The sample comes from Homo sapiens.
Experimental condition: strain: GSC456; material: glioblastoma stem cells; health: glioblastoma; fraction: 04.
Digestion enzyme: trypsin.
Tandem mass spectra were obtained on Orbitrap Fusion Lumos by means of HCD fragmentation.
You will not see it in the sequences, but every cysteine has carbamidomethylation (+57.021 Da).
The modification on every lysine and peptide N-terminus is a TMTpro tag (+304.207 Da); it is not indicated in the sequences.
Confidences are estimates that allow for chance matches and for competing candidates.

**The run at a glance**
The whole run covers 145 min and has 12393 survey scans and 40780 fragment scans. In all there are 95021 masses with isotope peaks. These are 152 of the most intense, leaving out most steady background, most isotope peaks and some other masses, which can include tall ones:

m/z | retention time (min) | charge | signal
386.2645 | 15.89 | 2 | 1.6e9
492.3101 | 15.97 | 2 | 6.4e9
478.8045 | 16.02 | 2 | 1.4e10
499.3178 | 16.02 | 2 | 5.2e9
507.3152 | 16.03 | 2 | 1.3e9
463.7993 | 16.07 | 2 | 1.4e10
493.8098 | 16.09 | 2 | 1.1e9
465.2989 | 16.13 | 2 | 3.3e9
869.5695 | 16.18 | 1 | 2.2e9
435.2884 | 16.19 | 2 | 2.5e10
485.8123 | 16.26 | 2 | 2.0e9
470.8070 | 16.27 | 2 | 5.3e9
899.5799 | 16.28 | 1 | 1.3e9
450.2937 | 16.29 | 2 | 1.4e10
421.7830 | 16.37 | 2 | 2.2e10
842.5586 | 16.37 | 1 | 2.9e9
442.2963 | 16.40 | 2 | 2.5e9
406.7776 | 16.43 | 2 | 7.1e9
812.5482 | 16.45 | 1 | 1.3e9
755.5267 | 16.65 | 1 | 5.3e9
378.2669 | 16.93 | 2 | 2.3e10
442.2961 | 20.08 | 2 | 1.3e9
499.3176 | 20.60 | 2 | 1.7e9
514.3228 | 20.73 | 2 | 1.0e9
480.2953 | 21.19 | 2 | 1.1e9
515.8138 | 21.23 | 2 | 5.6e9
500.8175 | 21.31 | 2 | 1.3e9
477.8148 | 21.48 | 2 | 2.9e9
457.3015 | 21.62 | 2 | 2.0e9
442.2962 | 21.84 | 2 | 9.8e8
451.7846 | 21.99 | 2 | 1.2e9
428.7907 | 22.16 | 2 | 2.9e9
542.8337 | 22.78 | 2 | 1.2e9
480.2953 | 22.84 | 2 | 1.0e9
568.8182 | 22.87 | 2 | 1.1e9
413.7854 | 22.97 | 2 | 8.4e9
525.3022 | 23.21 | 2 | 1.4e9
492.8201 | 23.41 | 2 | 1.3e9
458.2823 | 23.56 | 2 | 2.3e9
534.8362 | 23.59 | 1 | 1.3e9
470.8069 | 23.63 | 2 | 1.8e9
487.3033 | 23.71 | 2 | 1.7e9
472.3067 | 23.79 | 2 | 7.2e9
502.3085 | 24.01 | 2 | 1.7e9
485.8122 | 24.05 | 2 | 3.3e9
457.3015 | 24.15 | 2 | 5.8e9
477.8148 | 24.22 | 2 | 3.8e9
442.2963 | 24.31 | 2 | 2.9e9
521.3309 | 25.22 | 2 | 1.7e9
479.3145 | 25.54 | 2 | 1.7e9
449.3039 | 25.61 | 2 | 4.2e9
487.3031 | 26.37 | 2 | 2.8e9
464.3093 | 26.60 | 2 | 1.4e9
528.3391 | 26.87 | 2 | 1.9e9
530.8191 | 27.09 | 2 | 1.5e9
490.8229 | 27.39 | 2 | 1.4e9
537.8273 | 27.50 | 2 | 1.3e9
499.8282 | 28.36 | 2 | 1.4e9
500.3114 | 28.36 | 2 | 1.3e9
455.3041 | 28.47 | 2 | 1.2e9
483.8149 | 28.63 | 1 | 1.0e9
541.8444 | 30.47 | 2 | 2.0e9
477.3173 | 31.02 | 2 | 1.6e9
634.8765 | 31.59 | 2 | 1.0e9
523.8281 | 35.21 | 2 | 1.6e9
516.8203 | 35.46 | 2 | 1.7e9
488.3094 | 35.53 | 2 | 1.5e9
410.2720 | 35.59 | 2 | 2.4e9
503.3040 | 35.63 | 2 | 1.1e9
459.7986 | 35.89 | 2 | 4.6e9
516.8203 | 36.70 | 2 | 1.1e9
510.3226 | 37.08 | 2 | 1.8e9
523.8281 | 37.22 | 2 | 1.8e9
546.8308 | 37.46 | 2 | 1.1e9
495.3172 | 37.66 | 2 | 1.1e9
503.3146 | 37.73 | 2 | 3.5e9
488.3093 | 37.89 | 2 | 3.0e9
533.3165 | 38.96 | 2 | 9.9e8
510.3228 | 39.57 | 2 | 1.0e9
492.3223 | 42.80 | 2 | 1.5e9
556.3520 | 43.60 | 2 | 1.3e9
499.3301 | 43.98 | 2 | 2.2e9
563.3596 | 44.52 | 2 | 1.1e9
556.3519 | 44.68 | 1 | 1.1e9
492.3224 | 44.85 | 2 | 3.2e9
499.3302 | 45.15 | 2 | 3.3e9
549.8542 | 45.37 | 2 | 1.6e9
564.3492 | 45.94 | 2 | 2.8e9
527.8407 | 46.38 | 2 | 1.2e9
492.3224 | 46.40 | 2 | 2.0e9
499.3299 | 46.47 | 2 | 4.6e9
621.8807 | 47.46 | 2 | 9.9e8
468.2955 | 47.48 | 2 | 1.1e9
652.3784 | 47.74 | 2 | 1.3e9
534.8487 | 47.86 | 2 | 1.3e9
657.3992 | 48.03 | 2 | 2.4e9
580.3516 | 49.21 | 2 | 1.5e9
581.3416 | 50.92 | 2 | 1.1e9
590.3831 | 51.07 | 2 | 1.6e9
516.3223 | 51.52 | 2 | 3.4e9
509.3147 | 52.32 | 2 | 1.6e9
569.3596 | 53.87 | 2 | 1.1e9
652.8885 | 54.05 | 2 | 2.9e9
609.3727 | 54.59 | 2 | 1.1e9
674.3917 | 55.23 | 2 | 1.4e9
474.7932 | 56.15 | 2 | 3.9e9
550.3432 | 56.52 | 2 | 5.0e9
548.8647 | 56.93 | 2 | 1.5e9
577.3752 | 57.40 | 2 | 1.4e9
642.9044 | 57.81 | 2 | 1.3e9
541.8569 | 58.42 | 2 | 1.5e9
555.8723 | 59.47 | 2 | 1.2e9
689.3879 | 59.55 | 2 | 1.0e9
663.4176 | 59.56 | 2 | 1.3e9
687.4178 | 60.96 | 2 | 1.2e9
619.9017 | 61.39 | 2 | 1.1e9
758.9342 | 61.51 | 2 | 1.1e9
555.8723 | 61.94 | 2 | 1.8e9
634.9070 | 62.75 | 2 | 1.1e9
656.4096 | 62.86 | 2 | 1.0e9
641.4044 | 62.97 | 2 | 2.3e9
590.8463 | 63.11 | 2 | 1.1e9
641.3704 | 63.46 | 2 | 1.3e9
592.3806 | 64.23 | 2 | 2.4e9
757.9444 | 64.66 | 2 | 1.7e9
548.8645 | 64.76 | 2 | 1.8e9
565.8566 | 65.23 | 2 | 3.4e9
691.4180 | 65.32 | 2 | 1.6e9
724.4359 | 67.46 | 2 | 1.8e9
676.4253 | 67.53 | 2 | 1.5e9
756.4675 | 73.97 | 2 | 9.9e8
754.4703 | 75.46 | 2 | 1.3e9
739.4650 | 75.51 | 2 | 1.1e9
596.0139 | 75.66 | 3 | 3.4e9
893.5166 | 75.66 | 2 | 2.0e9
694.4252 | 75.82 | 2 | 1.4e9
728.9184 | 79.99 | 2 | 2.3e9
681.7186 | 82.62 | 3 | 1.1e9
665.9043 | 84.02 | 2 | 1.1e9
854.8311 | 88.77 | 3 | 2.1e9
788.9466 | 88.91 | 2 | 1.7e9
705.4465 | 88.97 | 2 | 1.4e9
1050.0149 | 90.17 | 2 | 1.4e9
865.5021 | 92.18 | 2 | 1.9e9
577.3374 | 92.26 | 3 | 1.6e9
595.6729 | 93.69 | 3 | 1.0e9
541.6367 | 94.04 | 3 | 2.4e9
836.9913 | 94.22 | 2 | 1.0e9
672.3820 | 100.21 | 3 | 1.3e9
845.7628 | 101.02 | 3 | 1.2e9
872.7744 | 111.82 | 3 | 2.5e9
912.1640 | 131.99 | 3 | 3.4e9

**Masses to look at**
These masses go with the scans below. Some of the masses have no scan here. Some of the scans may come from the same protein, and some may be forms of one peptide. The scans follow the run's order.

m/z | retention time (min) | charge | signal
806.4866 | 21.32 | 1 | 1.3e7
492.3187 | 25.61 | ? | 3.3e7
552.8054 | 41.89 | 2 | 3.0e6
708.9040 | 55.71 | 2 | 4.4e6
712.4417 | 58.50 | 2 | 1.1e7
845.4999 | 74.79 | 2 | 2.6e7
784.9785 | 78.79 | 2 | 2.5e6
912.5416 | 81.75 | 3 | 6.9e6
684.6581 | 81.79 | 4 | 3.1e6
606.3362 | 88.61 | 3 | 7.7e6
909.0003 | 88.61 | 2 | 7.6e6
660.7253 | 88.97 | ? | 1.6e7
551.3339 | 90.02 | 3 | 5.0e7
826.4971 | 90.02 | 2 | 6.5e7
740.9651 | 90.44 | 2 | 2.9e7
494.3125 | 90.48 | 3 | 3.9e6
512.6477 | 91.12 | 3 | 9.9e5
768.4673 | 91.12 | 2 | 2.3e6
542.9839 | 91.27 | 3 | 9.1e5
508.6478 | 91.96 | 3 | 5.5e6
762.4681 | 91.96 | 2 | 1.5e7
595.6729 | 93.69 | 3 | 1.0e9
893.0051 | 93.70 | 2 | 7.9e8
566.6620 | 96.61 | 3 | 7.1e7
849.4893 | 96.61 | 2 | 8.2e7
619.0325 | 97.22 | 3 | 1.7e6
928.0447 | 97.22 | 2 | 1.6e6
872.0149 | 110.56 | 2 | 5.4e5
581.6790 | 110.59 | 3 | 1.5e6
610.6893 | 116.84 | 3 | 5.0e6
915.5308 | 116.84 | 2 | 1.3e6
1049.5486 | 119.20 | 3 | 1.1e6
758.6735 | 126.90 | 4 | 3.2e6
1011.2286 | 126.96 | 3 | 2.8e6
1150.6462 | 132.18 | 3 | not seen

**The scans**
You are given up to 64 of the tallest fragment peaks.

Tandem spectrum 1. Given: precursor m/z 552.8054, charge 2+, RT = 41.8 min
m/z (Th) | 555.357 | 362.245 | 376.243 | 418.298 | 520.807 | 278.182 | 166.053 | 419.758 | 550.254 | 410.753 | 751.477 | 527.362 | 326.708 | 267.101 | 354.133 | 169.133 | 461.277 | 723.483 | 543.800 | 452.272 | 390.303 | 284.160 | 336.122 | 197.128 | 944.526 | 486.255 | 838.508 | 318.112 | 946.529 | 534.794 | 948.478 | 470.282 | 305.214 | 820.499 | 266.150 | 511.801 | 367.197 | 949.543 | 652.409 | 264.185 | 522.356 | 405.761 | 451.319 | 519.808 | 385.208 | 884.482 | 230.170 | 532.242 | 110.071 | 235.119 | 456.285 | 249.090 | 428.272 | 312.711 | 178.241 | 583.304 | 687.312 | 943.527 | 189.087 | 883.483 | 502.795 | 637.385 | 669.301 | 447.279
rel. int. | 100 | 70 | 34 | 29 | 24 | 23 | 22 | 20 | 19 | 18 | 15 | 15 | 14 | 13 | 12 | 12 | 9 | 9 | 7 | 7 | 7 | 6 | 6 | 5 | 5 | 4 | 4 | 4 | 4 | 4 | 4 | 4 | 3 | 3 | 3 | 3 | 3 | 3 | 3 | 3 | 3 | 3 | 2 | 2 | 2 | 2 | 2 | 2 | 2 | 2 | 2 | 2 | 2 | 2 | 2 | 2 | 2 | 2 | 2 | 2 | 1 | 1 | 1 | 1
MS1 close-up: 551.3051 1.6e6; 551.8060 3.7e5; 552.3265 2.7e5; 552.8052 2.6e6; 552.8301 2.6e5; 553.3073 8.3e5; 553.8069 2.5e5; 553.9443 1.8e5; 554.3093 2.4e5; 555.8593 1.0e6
Peaks accounted for:
166.053,y1
267.101,y2
354.133,y3
550.254,y5
687.312,y6
418.298,b1
555.357,b2
652.409,b3
751.477,b4
376.243,b4²⁺
838.508,b5
419.758,b5²⁺
470.282,b6²⁺
249.090,y2-H2O
336.122,y3-H2O
486.255,y5-CH4SO
532.242,y5-H2O
669.301,y6-H2O
820.499,b5-H2O
410.753,b5-H2O²⁺
461.277,b6-H2O²⁺
390.303,a1
527.362,a2
723.483,a4
520.807,precursor-CH4SO²⁺
543.800,precursor-H2O²⁺
169.133,internal PV-CO
189.087,internal ST
197.128,internal PV
235.119,internal HP
266.150,internal PVS-H2O
284.160,internal PVS
385.208,internal PVST
110.071,H immonium
305.214,intact tag
Putative IDs:
* IHPVSTM(+15.99), 99%

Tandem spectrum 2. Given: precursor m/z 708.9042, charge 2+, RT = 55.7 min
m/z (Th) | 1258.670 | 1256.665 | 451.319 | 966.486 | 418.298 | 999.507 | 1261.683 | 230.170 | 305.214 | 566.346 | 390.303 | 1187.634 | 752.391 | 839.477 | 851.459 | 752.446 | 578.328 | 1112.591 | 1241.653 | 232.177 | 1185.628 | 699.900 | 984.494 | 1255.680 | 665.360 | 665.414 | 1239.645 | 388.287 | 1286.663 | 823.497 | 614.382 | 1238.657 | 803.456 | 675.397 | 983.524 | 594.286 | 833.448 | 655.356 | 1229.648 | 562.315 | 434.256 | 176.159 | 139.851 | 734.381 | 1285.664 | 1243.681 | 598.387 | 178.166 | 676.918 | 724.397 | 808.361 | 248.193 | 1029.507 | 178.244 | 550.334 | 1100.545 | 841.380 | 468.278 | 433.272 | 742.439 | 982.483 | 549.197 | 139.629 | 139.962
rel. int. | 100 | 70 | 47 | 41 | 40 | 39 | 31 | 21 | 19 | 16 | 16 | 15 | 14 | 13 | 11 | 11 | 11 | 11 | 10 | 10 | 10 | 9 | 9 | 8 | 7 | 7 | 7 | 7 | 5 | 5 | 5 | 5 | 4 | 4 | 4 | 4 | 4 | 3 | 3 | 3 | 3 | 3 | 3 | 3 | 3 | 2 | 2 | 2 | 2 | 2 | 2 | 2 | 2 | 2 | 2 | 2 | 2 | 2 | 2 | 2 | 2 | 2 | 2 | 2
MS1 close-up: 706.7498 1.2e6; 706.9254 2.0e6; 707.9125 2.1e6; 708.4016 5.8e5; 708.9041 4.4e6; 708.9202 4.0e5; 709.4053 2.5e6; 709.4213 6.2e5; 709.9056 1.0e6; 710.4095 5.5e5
Peaks accounted for:
451.319,y1
566.346,y2
665.414,y3
752.446,y4
839.477,y5
999.507,y6
418.298,b1
578.328,b2
665.360,b3
752.391,b4
851.459,b5
966.486,b6
982.483,y6-NH3
734.381,b4-H2O
833.448,b5-H2O
390.303,a1
550.334,a2
724.397,a4
699.900,precursor-H2O²⁺
305.214,intact tag
Putative IDs:
* ICSSVDK, 99%

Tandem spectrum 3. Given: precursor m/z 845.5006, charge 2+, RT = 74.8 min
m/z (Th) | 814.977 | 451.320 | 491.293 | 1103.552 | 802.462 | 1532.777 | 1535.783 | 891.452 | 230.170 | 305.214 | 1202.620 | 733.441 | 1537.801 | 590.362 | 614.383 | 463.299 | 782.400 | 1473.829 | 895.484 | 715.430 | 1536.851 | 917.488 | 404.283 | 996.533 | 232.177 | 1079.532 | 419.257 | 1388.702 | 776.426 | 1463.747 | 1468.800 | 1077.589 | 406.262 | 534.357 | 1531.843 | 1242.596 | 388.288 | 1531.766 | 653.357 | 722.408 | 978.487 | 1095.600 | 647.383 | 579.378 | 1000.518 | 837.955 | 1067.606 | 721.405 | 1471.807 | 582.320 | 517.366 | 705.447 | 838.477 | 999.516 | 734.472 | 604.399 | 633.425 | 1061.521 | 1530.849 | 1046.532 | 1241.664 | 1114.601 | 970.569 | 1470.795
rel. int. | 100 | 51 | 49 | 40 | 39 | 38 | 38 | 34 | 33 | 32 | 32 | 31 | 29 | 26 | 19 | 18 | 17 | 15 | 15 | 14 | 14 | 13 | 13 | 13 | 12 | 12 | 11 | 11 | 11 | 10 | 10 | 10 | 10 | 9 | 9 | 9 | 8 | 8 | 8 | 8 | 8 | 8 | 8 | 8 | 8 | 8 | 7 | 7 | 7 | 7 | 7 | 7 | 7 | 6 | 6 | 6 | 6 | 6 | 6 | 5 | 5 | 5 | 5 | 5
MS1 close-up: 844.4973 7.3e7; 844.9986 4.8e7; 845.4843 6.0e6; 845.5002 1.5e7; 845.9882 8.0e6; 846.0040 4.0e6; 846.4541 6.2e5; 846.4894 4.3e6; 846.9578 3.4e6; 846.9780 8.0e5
Peaks accounted for: no ion series assigned
Putative IDs: unknown

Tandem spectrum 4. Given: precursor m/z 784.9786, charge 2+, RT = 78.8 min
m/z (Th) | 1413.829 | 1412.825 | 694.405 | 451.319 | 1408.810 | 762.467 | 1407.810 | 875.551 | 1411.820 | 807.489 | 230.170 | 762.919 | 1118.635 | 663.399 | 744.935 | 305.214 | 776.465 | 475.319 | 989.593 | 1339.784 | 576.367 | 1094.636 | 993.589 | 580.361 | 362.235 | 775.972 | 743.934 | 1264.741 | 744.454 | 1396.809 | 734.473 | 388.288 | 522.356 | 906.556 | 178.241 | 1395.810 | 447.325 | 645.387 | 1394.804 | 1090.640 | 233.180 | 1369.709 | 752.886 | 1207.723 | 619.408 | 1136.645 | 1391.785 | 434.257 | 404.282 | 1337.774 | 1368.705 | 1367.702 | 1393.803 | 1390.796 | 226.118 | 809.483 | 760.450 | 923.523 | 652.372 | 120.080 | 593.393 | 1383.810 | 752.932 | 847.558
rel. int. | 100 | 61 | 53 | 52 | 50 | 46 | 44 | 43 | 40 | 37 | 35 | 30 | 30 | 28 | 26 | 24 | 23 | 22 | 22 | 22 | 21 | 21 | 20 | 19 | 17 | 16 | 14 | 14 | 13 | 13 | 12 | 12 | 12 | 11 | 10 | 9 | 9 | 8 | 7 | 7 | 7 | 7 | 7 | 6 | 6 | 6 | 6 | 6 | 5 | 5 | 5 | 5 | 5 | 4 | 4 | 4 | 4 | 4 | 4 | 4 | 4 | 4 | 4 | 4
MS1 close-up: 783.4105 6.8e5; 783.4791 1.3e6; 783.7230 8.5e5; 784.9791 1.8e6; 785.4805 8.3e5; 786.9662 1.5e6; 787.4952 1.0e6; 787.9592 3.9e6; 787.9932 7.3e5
Peaks accounted for:
451.319,y1
580.361,y2
694.405,y3
807.489,y4
906.556,y5
993.589,y6
1094.636,y7
1207.723,y8
362.235,b1
475.319,b2
576.367,b3
663.399,b4
762.467,b5
875.551,b6
989.593,b7
1118.635,b8
645.387,b4-H2O
744.454,b5-H2O
447.325,a2
734.473,a5
847.558,a6
1090.640,a8
775.972,precursor-H2O²⁺
776.465,precursor-NH3²⁺
305.214,intact tag
Putative IDs:
* GLTSVINQ(+0.98)K, 99%

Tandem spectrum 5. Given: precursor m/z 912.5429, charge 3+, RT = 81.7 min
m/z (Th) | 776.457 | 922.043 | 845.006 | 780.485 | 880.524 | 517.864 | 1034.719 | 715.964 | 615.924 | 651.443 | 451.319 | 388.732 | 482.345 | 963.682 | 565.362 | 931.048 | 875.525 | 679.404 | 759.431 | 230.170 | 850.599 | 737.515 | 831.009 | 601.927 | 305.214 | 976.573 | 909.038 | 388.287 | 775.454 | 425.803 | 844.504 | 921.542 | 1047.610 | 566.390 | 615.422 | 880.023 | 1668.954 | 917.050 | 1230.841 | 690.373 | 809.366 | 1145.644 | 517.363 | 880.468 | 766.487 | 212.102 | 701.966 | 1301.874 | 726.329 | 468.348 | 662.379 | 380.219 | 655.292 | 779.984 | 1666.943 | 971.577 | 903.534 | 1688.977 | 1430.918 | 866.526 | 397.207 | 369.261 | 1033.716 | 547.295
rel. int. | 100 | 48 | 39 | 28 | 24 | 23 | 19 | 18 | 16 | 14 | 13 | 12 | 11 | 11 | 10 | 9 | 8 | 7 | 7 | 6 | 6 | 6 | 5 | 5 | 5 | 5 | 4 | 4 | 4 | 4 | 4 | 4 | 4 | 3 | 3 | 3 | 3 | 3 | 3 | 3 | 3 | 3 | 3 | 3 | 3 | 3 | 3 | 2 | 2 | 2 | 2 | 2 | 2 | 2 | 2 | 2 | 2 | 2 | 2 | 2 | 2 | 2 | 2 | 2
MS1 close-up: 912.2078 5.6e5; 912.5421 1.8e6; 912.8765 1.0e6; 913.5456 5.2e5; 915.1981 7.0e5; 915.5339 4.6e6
Peaks accounted for:
451.319,y1
565.362,y2
679.404,y3
776.457,y4
388.732,y4²⁺
875.525,y5
976.573,y6
1047.610,y7
737.515,b1
369.261,b1²⁺
850.599,b2
425.803,b2²⁺
963.682,b3
482.345,b3²⁺
1034.719,b4
517.864,b4²⁺
566.390,b5²⁺
1230.841,b6
615.924,b6²⁺
1301.874,b7
651.443,b7²⁺
1430.918,b8
715.964,b8²⁺
780.485,b9²⁺
845.006,b10²⁺
880.524,b11²⁺
931.048,b12²⁺
662.379,y3-NH3
759.431,y4-NH3
380.219,y4-NH3²⁺
922.043,b12-H2O²⁺
971.577,b13-H2O²⁺
212.102,internal PN
397.207,internal PVAE
655.292,internal PVAEEE
305.214,intact tag
Putative IDs:
* KLIAPVAEEEATVPNNK, 99%

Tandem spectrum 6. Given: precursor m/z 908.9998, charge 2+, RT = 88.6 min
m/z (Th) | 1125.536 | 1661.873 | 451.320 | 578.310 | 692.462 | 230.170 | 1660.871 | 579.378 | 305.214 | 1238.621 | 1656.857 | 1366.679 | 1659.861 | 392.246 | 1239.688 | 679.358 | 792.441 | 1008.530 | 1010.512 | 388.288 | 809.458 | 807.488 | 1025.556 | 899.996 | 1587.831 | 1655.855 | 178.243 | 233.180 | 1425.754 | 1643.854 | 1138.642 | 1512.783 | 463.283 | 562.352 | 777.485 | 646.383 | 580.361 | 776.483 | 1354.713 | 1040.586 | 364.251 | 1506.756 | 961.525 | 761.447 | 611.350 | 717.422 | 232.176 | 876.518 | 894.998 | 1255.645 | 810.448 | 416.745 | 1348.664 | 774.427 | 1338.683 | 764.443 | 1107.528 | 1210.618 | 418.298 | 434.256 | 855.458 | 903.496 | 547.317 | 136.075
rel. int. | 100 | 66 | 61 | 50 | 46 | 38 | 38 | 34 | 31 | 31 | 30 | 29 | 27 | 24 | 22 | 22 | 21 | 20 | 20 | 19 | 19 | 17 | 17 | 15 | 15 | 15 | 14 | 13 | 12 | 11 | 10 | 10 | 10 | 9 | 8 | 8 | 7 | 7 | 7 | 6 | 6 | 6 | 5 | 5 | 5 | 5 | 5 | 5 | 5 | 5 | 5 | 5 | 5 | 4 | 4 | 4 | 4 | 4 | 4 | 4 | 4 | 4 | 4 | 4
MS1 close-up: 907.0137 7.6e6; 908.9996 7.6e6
Peaks accounted for:
451.320,y1
579.378,y2
692.462,y3
807.488,y4
1025.556,y5
1138.642,y6
1239.688,y7
1354.713,y8
1425.754,y9
392.246,b1
463.283,b2
578.310,b3
679.358,b4
792.441,b5
1010.512,b6
1125.536,b7
1238.621,b8
1366.679,b9
562.352,y2-NH3
1008.530,y5-NH3
774.427,b5-H2O
1107.528,b7-H2O
1348.664,b9-H2O
364.251,a1
764.443,a5
1210.618,a8
1338.683,a9
899.996,precursor-H2O²⁺
305.214,intact tag
Putative IDs:
* SADTLW(+31.99)DIQK, 90%

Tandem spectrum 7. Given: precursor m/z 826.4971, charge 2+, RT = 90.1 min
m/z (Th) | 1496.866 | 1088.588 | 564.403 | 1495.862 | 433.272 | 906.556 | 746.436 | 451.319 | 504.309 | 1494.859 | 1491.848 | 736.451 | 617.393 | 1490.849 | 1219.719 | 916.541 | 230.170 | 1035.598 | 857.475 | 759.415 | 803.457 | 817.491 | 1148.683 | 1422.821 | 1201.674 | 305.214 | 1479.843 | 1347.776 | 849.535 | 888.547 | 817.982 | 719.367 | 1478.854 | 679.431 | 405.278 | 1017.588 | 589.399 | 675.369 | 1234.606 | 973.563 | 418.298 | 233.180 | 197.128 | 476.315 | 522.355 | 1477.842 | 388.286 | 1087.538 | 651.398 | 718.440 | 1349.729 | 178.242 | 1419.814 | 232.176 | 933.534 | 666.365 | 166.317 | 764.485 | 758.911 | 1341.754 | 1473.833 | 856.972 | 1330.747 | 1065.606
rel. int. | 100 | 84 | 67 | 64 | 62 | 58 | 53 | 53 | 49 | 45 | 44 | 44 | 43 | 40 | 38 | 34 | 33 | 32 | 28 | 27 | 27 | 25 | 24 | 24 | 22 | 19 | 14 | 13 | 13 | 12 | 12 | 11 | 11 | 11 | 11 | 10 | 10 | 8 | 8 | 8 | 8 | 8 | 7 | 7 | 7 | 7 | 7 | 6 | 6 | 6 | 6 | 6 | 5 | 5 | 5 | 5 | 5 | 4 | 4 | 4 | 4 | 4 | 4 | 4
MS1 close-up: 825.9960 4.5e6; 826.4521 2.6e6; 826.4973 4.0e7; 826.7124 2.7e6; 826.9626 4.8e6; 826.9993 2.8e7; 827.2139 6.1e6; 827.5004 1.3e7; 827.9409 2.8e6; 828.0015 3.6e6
Peaks accounted for:
451.319,y1
564.403,y2
679.431,y3
736.451,y4
849.535,y5
906.556,y6
1035.598,y7
1148.683,y8
1219.719,y9
433.272,b1
504.309,b2
617.393,b3
746.436,b4
803.457,b5
916.541,b6
973.563,b7
1088.588,b8
1201.674,b9
718.440,y4-H2O
888.547,y6-H2O
1017.588,y7-H2O
405.278,a1
476.315,a2
589.399,a3
817.491,precursor-H2O²⁺
817.982,precursor-NH3²⁺
305.214,intact tag
Putative IDs:
* QALEGLGDLK, 99%
Looks chimeric with: LFGPVDSEQLSR/2 at m/z 826.45, with y6 719.367, b6 933.534, y10 1087.538, y11 1234.606

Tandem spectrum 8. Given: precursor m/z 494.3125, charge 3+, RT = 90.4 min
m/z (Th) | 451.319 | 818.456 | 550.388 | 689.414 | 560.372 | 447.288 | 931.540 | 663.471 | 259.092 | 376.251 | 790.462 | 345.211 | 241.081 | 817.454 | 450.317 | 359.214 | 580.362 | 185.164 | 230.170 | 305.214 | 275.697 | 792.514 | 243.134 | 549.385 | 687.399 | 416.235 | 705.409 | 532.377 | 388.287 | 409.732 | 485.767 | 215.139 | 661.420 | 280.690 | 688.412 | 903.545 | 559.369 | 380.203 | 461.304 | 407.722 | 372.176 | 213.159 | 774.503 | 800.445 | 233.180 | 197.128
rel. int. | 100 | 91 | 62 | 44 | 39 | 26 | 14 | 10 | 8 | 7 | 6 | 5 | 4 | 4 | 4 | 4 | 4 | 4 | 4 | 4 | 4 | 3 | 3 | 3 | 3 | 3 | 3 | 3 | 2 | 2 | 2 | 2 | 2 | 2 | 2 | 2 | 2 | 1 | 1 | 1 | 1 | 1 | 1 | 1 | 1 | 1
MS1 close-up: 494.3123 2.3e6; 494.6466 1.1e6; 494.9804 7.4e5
Peaks accounted for:
451.319,y1
550.388,y2
275.697,y2²⁺
663.471,y3
792.514,y4
376.251,b1
447.288,b2
560.372,b3
689.414,b4
818.456,b5
931.540,b6
774.503,y4-H2O
903.545,y5-H2O
800.445,b5-H2O
532.377,a3
661.420,a4
790.462,a5
185.164,internal LV-CO
213.159,internal LV
215.139,internal LE-CO
241.081,internal EE-H2O
243.134,internal LE
259.092,internal EE
372.176,internal LEE
305.214,intact tag
Putative IDs:
* AALEELVK, 99%

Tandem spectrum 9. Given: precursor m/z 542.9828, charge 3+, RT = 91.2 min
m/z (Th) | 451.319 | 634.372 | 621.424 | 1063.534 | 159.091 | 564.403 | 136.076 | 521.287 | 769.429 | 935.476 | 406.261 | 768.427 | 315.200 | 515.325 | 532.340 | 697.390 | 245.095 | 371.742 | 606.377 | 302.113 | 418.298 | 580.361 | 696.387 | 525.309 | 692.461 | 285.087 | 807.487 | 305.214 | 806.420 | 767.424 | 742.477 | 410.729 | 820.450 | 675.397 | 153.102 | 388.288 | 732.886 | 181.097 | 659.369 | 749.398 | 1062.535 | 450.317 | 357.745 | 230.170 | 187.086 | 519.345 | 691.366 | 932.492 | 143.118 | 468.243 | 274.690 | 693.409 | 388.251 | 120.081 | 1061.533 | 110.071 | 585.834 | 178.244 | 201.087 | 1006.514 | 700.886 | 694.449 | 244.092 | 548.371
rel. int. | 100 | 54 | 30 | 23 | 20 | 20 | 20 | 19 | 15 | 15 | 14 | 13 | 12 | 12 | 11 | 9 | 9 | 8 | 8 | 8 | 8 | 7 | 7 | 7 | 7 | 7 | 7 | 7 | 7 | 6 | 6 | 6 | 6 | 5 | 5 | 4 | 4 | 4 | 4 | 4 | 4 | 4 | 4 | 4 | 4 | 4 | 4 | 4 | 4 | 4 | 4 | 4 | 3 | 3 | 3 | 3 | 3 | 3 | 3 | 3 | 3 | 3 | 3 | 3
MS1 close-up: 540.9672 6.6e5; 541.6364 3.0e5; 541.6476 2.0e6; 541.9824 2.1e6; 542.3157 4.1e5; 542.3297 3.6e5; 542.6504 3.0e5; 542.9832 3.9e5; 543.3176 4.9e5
Peaks accounted for:
451.319,y1
564.403,y2
621.424,y3
692.461,y4
807.487,y5
521.287,b2
634.372,b3
820.450,b4
935.476,b5
1006.514,b6
1063.534,b7
606.377,a3
244.092,internal DAG
302.113,internal WD
159.091,W immonium
305.214,intact tag
Putative IDs:
* SELWDAGIK, 99%

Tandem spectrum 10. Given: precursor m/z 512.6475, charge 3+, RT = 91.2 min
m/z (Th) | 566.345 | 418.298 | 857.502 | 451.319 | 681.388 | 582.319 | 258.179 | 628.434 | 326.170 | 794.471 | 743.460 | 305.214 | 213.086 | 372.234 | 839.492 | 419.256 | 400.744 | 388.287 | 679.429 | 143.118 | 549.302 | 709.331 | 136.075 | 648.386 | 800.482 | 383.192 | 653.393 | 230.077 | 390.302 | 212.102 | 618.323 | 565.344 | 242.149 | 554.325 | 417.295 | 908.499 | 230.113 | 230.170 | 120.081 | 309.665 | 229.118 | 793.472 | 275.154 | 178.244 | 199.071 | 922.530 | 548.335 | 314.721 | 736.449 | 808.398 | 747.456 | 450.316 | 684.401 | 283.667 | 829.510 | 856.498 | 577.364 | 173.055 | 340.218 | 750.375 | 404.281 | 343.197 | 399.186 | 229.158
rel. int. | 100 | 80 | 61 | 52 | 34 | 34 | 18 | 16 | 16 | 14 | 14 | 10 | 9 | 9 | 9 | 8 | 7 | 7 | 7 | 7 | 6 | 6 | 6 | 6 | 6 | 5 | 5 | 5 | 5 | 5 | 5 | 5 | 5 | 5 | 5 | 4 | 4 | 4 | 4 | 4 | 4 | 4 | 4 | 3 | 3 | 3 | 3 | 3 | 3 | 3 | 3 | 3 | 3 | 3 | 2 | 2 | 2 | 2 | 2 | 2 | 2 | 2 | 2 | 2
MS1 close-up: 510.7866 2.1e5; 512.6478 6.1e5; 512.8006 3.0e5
Peaks accounted for:
451.319,y1
566.345,y2
679.429,y3
340.218,y3²⁺
736.449,y4
793.472,y5
908.499,y6
418.298,b1
628.434,b3
743.460,b4
800.482,b5
857.502,b6
548.335,y2-H2O
839.492,b6-H2O
390.302,a1
829.510,a6
173.055,internal DG
229.118,internal LD
230.077,internal DGG
326.170,internal PLD
383.192,internal PLDG
305.214,intact tag
Putative IDs:
* LPLDGGLDK, 99%

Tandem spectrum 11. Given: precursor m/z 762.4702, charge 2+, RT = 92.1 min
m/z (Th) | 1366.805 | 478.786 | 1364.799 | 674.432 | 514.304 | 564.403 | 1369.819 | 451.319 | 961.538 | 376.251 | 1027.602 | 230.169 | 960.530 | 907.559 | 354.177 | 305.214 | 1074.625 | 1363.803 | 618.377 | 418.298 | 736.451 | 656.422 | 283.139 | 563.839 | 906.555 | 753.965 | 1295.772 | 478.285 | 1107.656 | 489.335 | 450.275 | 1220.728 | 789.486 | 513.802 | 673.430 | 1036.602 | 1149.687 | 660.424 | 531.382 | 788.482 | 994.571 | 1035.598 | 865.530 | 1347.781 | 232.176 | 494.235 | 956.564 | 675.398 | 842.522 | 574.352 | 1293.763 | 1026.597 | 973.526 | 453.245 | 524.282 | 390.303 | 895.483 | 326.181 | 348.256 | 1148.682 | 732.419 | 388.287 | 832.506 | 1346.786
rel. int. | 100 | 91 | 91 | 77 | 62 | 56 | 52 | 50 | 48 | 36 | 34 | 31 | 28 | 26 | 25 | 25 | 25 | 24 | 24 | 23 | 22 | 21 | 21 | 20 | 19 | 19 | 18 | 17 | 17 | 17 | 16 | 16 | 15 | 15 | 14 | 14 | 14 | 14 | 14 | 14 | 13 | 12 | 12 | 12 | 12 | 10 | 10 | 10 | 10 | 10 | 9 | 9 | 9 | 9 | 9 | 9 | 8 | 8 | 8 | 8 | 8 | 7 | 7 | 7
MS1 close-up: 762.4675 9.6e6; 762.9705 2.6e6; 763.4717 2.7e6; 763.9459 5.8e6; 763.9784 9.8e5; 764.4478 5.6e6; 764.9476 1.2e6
Relative to scan 7, the neutral mass is about 128.05 Da lighter. Shared peaks include scan 7's y1, y2, y4, y6, y7 and y8. Shifted by that mass: that scan's b2 to 376.251 (b1 here), b3 to 489.335 (b2 here), b4 to 618.377 (b3 here), b5 to 675.398 (b4 here), b6 to 788.482 (b5 here).
Peaks accounted for:
451.319,y1
564.403,y2
736.451,y4
906.555,y6
1035.598,y7
1148.682,y8
376.251,b1
489.335,b2
618.377,b3
675.398,b4
788.482,b5
960.530,b7
832.506,y5-NH3
348.256,a1
305.214,intact tag
1036.602,y7 iso1
Putative IDs:
* ALEGLGDLK, 99%

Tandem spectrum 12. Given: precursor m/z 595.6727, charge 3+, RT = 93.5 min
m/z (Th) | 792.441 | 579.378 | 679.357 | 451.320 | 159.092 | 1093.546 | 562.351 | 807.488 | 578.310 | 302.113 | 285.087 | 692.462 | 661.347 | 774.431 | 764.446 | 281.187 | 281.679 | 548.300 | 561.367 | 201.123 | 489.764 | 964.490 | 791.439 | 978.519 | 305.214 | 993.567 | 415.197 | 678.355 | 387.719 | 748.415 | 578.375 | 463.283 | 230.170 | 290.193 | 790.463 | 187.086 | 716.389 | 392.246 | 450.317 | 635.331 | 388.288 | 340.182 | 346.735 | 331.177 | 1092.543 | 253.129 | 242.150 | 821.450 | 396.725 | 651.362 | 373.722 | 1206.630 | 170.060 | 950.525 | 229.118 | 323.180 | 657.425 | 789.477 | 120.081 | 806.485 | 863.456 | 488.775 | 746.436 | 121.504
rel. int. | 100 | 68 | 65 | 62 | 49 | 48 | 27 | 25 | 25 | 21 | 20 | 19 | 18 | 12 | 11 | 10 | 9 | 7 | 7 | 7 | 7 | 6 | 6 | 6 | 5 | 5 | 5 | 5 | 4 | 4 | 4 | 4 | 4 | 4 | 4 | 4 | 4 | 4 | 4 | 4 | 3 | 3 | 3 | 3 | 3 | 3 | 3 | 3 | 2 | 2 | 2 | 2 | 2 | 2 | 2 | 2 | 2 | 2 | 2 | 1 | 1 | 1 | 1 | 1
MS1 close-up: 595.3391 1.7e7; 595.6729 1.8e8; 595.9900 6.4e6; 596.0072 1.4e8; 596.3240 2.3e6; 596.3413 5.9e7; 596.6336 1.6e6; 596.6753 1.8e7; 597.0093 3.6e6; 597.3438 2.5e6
Compared with scan 6, the neutral mass is about 31.99 Da lighter. Recurring here: that scan's b2, b3, b4, b5, y1, y2, y3 and y4. Shifted by that mass: that scan's b6 to 978.519, b7 to 1093.546, b8 to 1206.630, y5 to 993.567.
Peaks accounted for:
451.320,y1
579.378,y2
290.193,y2²⁺
692.462,y3
346.735,y3²⁺
807.488,y4
993.567,y5
392.246,b1
463.283,b2
578.310,b3
679.357,b4
792.441,b5
978.519,b6
1093.546,b7
1206.630,b8
561.367,y2-H2O
562.351,y2-NH3
281.679,y2-NH3²⁺
789.477,y4-H2O
790.463,y4-NH3
488.775,y5-NH3²⁺
661.347,b4-H2O
774.431,b5-H2O
651.362,a4
764.446,a5
950.525,a6
201.123,internal DI-CO
229.118,internal DI
242.150,internal IQ
302.113,internal WD
415.197,internal LWD
159.092,W immonium
305.214,intact tag
Putative IDs:
* SADTLWDIQK, 99%

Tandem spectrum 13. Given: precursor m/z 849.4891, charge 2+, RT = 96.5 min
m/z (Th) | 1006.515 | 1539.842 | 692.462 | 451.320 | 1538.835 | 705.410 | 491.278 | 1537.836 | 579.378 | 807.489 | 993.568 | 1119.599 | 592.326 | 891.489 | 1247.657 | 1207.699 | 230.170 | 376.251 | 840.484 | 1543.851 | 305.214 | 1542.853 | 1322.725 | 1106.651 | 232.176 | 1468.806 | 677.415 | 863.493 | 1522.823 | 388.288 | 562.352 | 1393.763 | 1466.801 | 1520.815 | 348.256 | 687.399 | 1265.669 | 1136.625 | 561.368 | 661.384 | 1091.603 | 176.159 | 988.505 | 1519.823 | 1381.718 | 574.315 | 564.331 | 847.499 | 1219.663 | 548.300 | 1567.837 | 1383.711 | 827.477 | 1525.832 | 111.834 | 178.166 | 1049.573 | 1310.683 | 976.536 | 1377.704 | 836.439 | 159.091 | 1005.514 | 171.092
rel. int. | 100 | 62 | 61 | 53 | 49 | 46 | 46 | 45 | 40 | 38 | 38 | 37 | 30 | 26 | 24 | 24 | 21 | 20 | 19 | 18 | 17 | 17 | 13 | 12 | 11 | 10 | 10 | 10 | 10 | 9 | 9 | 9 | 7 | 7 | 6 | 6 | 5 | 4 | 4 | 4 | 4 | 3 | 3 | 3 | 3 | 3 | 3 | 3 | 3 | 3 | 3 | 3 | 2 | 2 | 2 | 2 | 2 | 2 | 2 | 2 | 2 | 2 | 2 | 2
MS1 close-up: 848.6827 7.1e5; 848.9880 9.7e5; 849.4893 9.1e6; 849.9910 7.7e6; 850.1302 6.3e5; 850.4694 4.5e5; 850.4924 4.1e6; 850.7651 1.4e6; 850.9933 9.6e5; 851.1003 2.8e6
Against scan 12, the neutral mass is about 87.03 Da lighter. Recurring here: scan 12's y1, y2, y3, y4 and y5. Moved by the same mass: scan 12's b2 to 376.251 (b1 here), b3 to 491.278 (b2 here), b4 to 592.326 (b3 here), b5 to 705.410 (b4 here), b6 to 891.489 (b5 here).
Peaks accounted for:
451.320,y1
579.378,y2
692.462,y3
807.489,y4
993.568,y5
1106.651,y6
1207.699,y7
1322.725,y8
376.251,b1
491.278,b2
592.326,b3
705.410,b4
891.489,b5
1006.515,b6
1119.599,b7
1247.657,b8
561.368,y2-H2O
562.352,y2-NH3
976.536,y5-NH3
574.315,b3-H2O
687.399,b4-H2O
988.505,b6-H2O
348.256,a1
564.331,a3
677.415,a4
863.493,a5
1091.603,a7
1219.663,a8
840.484,precursor-H2O²⁺
159.091,W immonium
305.214,intact tag
Putative IDs:
* ADTLWDIQK, 99%

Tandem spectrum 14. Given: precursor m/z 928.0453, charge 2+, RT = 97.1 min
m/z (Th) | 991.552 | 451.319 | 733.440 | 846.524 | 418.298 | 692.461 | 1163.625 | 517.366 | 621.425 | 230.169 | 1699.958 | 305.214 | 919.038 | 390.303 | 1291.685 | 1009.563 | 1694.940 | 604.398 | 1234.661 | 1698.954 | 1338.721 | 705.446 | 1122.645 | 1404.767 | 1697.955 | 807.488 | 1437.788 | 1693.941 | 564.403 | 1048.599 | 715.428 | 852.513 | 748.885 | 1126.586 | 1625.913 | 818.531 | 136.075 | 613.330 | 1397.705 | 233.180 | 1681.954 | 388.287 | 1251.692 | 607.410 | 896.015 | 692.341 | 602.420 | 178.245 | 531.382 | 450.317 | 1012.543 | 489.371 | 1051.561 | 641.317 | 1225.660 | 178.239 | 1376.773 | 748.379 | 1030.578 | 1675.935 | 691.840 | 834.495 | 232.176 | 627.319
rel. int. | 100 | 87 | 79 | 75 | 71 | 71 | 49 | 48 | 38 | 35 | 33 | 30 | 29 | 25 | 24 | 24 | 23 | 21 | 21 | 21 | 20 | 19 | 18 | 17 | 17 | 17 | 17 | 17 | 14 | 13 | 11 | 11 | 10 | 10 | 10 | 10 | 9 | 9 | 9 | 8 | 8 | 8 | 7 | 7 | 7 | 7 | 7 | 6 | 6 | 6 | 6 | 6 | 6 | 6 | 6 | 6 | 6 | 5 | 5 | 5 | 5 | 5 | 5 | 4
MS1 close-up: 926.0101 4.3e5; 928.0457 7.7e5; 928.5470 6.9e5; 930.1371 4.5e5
Against scan 9, this peptide measures about 228.15 Da heavier. The peaks in common include scan 9's y1, y2, y3, y4 and y5. Shifted by that mass: that scan's b4 to 1048.599 (b6 here), b5 to 1163.625 (b7 here), b6 to 1234.661 (b8 here), b7 to 1291.685 (b9 here).
Peaks accounted for:
451.319,y1
564.403,y2
621.425,y3
692.461,y4
807.488,y5
1009.563,y6
1122.645,y7
1251.692,y8
1338.721,y9
1437.788,y10
418.298,b1
517.366,b2
604.398,b3
733.440,b4
846.524,b5
1048.599,b6
1163.625,b7
1234.661,b8
1291.685,b9
1404.767,b10
991.552,y6-H2O
715.428,b4-H2O
1030.578,b6-H2O
390.303,a1
489.371,a2
705.446,a4
818.531,a5
1376.773,a10
919.038,precursor-H2O²⁺
305.214,intact tag
Putative IDs:
* LVSELW(+15.99)DAGIK, 90%

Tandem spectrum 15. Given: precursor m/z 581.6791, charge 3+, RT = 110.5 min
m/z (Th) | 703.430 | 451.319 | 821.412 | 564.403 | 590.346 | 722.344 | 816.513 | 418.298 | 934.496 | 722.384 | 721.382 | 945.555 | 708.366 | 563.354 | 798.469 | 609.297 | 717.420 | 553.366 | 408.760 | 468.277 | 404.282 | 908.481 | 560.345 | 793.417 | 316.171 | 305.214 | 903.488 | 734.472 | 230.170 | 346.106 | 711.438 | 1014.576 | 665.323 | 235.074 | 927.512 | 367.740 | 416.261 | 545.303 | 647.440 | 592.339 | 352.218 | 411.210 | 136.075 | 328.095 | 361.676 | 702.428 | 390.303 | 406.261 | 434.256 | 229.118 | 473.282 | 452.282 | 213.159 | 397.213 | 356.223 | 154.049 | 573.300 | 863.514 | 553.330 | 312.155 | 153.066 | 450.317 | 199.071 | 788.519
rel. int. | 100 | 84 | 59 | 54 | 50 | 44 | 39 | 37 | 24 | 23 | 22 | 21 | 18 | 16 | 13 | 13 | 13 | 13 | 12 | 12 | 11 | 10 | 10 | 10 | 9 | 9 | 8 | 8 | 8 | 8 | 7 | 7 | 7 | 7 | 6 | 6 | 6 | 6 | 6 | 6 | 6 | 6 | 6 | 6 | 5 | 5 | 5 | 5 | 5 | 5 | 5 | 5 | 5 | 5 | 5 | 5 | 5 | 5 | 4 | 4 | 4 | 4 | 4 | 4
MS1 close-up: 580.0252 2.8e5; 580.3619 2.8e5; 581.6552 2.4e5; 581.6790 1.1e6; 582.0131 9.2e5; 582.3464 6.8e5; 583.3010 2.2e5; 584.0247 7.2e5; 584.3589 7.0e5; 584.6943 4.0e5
Peaks accounted for:
451.319,y1
564.403,y2
711.438,y3
356.223,y3²⁺
798.469,y4
927.512,y5
404.282,b1
590.346,b3
703.430,b4
816.513,b5
945.555,b6
647.440,y3-CH4SO
734.472,y4-CH4SO
863.514,y5-CH4SO
1014.576,b7-H2O
788.519,a5
560.345,precursor-CH4SO³⁺
229.118,internal DL
235.074,internal SM(+15.99)
305.214,intact tag
Putative IDs:
* VADLIESM(+15.99)LK, 99%

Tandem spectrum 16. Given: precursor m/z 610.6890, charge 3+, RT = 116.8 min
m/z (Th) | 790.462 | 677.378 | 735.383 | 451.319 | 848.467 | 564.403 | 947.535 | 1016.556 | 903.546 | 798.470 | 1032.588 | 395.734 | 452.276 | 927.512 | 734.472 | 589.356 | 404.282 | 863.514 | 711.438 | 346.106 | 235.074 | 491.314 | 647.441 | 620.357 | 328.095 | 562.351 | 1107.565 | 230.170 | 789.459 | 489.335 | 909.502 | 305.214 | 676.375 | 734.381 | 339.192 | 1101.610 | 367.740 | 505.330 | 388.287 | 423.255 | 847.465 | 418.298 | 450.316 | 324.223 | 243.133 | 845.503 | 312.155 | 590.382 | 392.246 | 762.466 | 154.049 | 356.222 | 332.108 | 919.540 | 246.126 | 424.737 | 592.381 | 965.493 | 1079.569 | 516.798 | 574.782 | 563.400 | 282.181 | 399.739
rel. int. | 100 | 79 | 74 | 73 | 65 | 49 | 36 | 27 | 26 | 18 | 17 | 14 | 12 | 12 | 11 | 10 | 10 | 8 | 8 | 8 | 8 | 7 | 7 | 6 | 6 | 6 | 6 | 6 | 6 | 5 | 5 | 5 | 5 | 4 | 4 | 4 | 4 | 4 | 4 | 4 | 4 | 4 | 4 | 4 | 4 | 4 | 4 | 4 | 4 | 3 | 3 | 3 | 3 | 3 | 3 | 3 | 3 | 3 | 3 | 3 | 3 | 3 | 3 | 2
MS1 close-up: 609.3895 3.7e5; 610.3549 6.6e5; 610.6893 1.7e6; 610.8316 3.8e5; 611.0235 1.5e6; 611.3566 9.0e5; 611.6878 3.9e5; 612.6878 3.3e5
Compared with scan 15, this peptide measures about 87.03 Da heavier. The peaks in common include scan 15's y1, y2, y3, y3²⁺, y4 and y5. Shifted by that mass: that scan's b1 to 491.314 (b2 here), b3 to 677.378 (b4 here), b4 to 790.462 (b5 here), b5 to 903.546 (b6 here), b6 to 1032.588 (b7 here).
Peaks accounted for:
451.319,y1
564.403,y2
711.438,y3
356.222,y3²⁺
798.470,y4
399.739,y4²⁺
927.512,y5
392.246,b1
491.314,b2
562.351,b3
677.378,b4
790.462,b5
903.546,b6
1032.588,b7
647.441,y3-CH4SO
324.223,y3-CH4SO²⁺
734.472,y4-CH4SO
367.740,y4-CH4SO²⁺
863.514,y5-CH4SO
909.502,y5-H2O
1101.610,b8-H2O
762.466,a5
589.356,precursor-CH4SO³⁺
235.074,internal SM(+15.99)
243.133,internal IE
305.214,intact tag
Putative IDs:
* SVADLIESM(+15.99)LK, 99%

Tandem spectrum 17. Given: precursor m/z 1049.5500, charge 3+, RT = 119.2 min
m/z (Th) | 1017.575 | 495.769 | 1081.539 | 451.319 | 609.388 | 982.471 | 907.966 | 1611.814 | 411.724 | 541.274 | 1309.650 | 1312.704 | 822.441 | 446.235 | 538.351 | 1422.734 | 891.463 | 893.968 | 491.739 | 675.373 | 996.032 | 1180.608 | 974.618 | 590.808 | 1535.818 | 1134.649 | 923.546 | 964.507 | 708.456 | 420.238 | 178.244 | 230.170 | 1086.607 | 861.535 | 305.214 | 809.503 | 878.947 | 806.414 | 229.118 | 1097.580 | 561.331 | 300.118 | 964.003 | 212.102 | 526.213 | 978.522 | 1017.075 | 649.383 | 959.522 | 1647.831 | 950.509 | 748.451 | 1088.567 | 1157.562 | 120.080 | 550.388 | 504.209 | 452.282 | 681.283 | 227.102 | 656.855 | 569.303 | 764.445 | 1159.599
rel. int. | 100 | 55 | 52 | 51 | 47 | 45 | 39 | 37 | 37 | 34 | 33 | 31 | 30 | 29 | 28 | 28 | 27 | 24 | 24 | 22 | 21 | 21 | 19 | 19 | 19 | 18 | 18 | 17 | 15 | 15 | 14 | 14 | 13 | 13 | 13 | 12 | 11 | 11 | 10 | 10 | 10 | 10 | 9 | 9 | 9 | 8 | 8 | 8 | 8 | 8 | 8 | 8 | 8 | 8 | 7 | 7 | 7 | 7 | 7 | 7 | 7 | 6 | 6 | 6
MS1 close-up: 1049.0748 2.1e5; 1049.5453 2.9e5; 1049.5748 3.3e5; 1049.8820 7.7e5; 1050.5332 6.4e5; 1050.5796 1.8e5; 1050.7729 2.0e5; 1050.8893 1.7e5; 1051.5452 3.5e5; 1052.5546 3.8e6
Peaks accounted for:
451.319,y1
538.351,y2
609.388,y3
708.456,y4
809.503,y5
923.546,y6
1086.607,y7
1312.704,y9
656.855,y9²⁺
1611.814,y12
806.414,y12²⁺
561.331,b2
675.373,b3
822.441,b4
982.471,b5
1081.539,b6
1180.608,b7
1309.650,b8
1422.734,b9
1535.818,b10
227.102,internal PE
229.118,internal VE
300.118,internal PSD
504.209,internal PEYN
526.213,internal PSDPE
120.080,F immonium
305.214,intact tag
Putative IDs:
* QQNFCVVELLPSDPEYNTVASK, 99%

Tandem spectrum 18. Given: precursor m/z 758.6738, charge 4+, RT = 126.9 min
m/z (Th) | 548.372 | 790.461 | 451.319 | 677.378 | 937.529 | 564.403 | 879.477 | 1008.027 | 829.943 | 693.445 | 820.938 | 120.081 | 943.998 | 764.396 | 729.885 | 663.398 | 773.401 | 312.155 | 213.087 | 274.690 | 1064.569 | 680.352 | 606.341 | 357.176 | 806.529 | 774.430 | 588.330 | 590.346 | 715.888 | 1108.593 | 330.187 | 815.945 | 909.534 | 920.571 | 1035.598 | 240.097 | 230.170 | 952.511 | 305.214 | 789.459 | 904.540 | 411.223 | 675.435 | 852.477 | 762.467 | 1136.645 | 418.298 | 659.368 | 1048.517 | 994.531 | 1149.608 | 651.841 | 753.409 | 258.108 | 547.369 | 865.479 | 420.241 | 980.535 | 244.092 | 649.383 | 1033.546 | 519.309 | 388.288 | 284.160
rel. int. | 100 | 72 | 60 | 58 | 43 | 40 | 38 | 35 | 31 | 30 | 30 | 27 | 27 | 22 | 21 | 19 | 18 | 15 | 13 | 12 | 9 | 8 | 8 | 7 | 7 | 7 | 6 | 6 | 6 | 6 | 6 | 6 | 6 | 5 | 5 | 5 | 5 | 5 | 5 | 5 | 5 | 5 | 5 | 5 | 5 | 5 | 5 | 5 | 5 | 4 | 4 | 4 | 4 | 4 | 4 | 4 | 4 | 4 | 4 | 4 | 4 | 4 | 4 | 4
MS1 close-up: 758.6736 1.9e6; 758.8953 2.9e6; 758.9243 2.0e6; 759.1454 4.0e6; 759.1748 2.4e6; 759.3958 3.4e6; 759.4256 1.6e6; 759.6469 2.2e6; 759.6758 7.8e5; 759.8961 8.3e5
Peaks accounted for:
451.319,y1
548.372,y2
274.690,y2²⁺
663.398,y3
904.540,y5
418.298,b1
590.346,b3
753.409,b4
852.477,b5
980.535,b6
1108.593,b7
651.841,b9²⁺
680.352,b10²⁺
729.885,b11²⁺
773.401,b12²⁺
829.943,b13²⁺
879.477,b14²⁺
943.998,b15²⁺
1008.027,b16²⁺
1064.569,b17²⁺
774.430,y4-NH3
764.396,b12-H2O²⁺
820.938,b13-H2O²⁺
213.087,internal DP
240.097,internal EQ-H2O
244.092,internal QD
258.108,internal EQ
357.176,internal VEQ
305.214,intact tag
Putative IDs:
* IGDYVQQHGGVSLVEQLLQDPK, 99%

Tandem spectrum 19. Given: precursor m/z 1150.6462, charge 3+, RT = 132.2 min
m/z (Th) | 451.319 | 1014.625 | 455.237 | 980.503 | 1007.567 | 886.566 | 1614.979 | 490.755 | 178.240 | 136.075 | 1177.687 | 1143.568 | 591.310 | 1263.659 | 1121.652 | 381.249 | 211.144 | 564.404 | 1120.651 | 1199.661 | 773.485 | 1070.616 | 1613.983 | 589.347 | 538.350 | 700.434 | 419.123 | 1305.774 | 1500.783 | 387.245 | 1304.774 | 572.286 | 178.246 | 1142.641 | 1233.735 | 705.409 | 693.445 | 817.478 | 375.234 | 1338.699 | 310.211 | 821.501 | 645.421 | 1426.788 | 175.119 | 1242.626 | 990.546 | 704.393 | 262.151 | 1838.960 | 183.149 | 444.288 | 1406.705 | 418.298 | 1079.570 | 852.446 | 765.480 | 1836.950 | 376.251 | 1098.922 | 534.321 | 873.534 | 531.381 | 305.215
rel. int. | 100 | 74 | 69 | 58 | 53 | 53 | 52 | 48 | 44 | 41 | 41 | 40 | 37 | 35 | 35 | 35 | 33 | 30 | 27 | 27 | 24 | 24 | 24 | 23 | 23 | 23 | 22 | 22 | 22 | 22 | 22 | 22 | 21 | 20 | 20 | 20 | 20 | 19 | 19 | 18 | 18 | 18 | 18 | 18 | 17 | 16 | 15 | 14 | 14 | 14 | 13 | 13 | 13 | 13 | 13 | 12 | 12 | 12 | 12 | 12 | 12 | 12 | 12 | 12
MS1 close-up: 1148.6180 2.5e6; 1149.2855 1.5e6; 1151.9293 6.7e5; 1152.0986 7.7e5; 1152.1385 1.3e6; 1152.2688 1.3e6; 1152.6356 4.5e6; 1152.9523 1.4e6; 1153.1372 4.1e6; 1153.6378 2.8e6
Peaks accounted for:
451.319,y1
564.404,y2
693.445,y3
821.501,y4
1007.567,y6
1120.651,y7
1233.735,y8
1304.774,y9
1613.983,y12
418.298,b1
531.381,b2
645.421,b3
773.485,b4
886.566,b5
1014.625,b6
1177.687,b7
1836.950,b13
990.546,y6-NH3
310.211,internal PLV
381.249,internal GIPL
419.123,internal CEE
136.075,Y immonium
305.215,intact tag
1121.652,y7 iso1
1305.774,y9 iso1
Putative IDs:
* LLNQLQYCEEAGIPLVAIIGEQELK, 99%

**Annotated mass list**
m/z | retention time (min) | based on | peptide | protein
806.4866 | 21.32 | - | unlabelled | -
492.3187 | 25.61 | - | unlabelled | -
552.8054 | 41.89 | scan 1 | IHPVSTM(+15.99) | LDHB
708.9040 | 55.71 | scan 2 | ICSSVDK | HARS1
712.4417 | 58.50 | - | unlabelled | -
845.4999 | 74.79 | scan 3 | unlabelled | -
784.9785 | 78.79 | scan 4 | GLTSVINQ(+0.98)K | LDHB
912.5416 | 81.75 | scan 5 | KLIAPVAEEEATVPNNK | LDHB
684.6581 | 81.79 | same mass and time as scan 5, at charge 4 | KLIAPVAEEEATVPNNK | LDHB
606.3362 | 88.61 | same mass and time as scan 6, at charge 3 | SADTLW(+31.99)DIQK | LDHB
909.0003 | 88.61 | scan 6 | SADTLW(+31.99)DIQK | LDHB
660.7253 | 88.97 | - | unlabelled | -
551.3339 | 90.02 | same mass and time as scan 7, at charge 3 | QALEGLGDLK | HARS1 (or a close relative)
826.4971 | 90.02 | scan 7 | QALEGLGDLK | HARS1 (or a close relative)
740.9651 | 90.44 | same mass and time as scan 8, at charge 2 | AALEELVK | HARS1
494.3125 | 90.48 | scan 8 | AALEELVK | HARS1
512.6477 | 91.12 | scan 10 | LPLDGGLDK | PARP14
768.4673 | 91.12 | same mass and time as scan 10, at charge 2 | LPLDGGLDK | PARP14
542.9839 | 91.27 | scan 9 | SELWDAGIK | HARS1
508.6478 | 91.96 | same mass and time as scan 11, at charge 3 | ALEGLGDLK | HARS1 (or a close relative)
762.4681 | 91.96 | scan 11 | ALEGLGDLK | HARS1 (or a close relative)
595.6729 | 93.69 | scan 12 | SADTLWDIQK | LDHB
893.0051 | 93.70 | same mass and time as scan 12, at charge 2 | SADTLWDIQK | LDHB
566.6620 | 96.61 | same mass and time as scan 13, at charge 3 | ADTLWDIQK | LDHB
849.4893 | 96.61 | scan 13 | ADTLWDIQK | LDHB
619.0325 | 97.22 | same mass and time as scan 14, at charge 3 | LVSELW(+15.99)DAGIK | HARS1
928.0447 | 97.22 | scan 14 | LVSELW(+15.99)DAGIK | HARS1
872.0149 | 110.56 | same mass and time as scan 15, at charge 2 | VADLIESM(+15.99)LK | LDHB
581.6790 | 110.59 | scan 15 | VADLIESM(+15.99)LK | LDHB
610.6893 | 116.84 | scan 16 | SVADLIESM(+15.99)LK | LDHB
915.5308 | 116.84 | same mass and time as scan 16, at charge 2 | SVADLIESM(+15.99)LK | LDHB
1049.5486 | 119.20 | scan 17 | QQNFCVVELLPSDPEYNTVASK | PARP14
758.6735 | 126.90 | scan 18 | IGDYVQQHGGVSLVEQLLQDPK | HARS1
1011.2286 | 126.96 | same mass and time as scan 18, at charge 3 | IGDYVQQHGGVSLVEQLLQDPK | HARS1
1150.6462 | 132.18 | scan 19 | LLNQLQYCEEAGIPLVAIIGEQELK | HARS1

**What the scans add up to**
- Scans 1, 4, 5, 6, 12, 13, 15 and 16: 7 peptides of L-lactate dehydrogenase B chain (LDHB, P07195). These scans cover residues 7-23, 256-266, 271-277, 300-308 and 320-329 of its 334 residues.
- Scans 2, 7, 8, 9, 11, 14, 18 and 19: 8 peptides of Histidine--tRNA ligase, cytoplasmic (HARS1, P12081). These scans cover residues 5-12, 234-240, 267-288, 294-303, 427-437 and 448-472 of its 509 residues. 2 of the peptides could also come from a close relative.
- Scans 10 and 17: 2 peptides of Protein mono-ADP-ribosyltransferase PARP14 (PARP14, Q460N5). These scans cover residues 128-136 and 1614-1635 of its 1801 residues.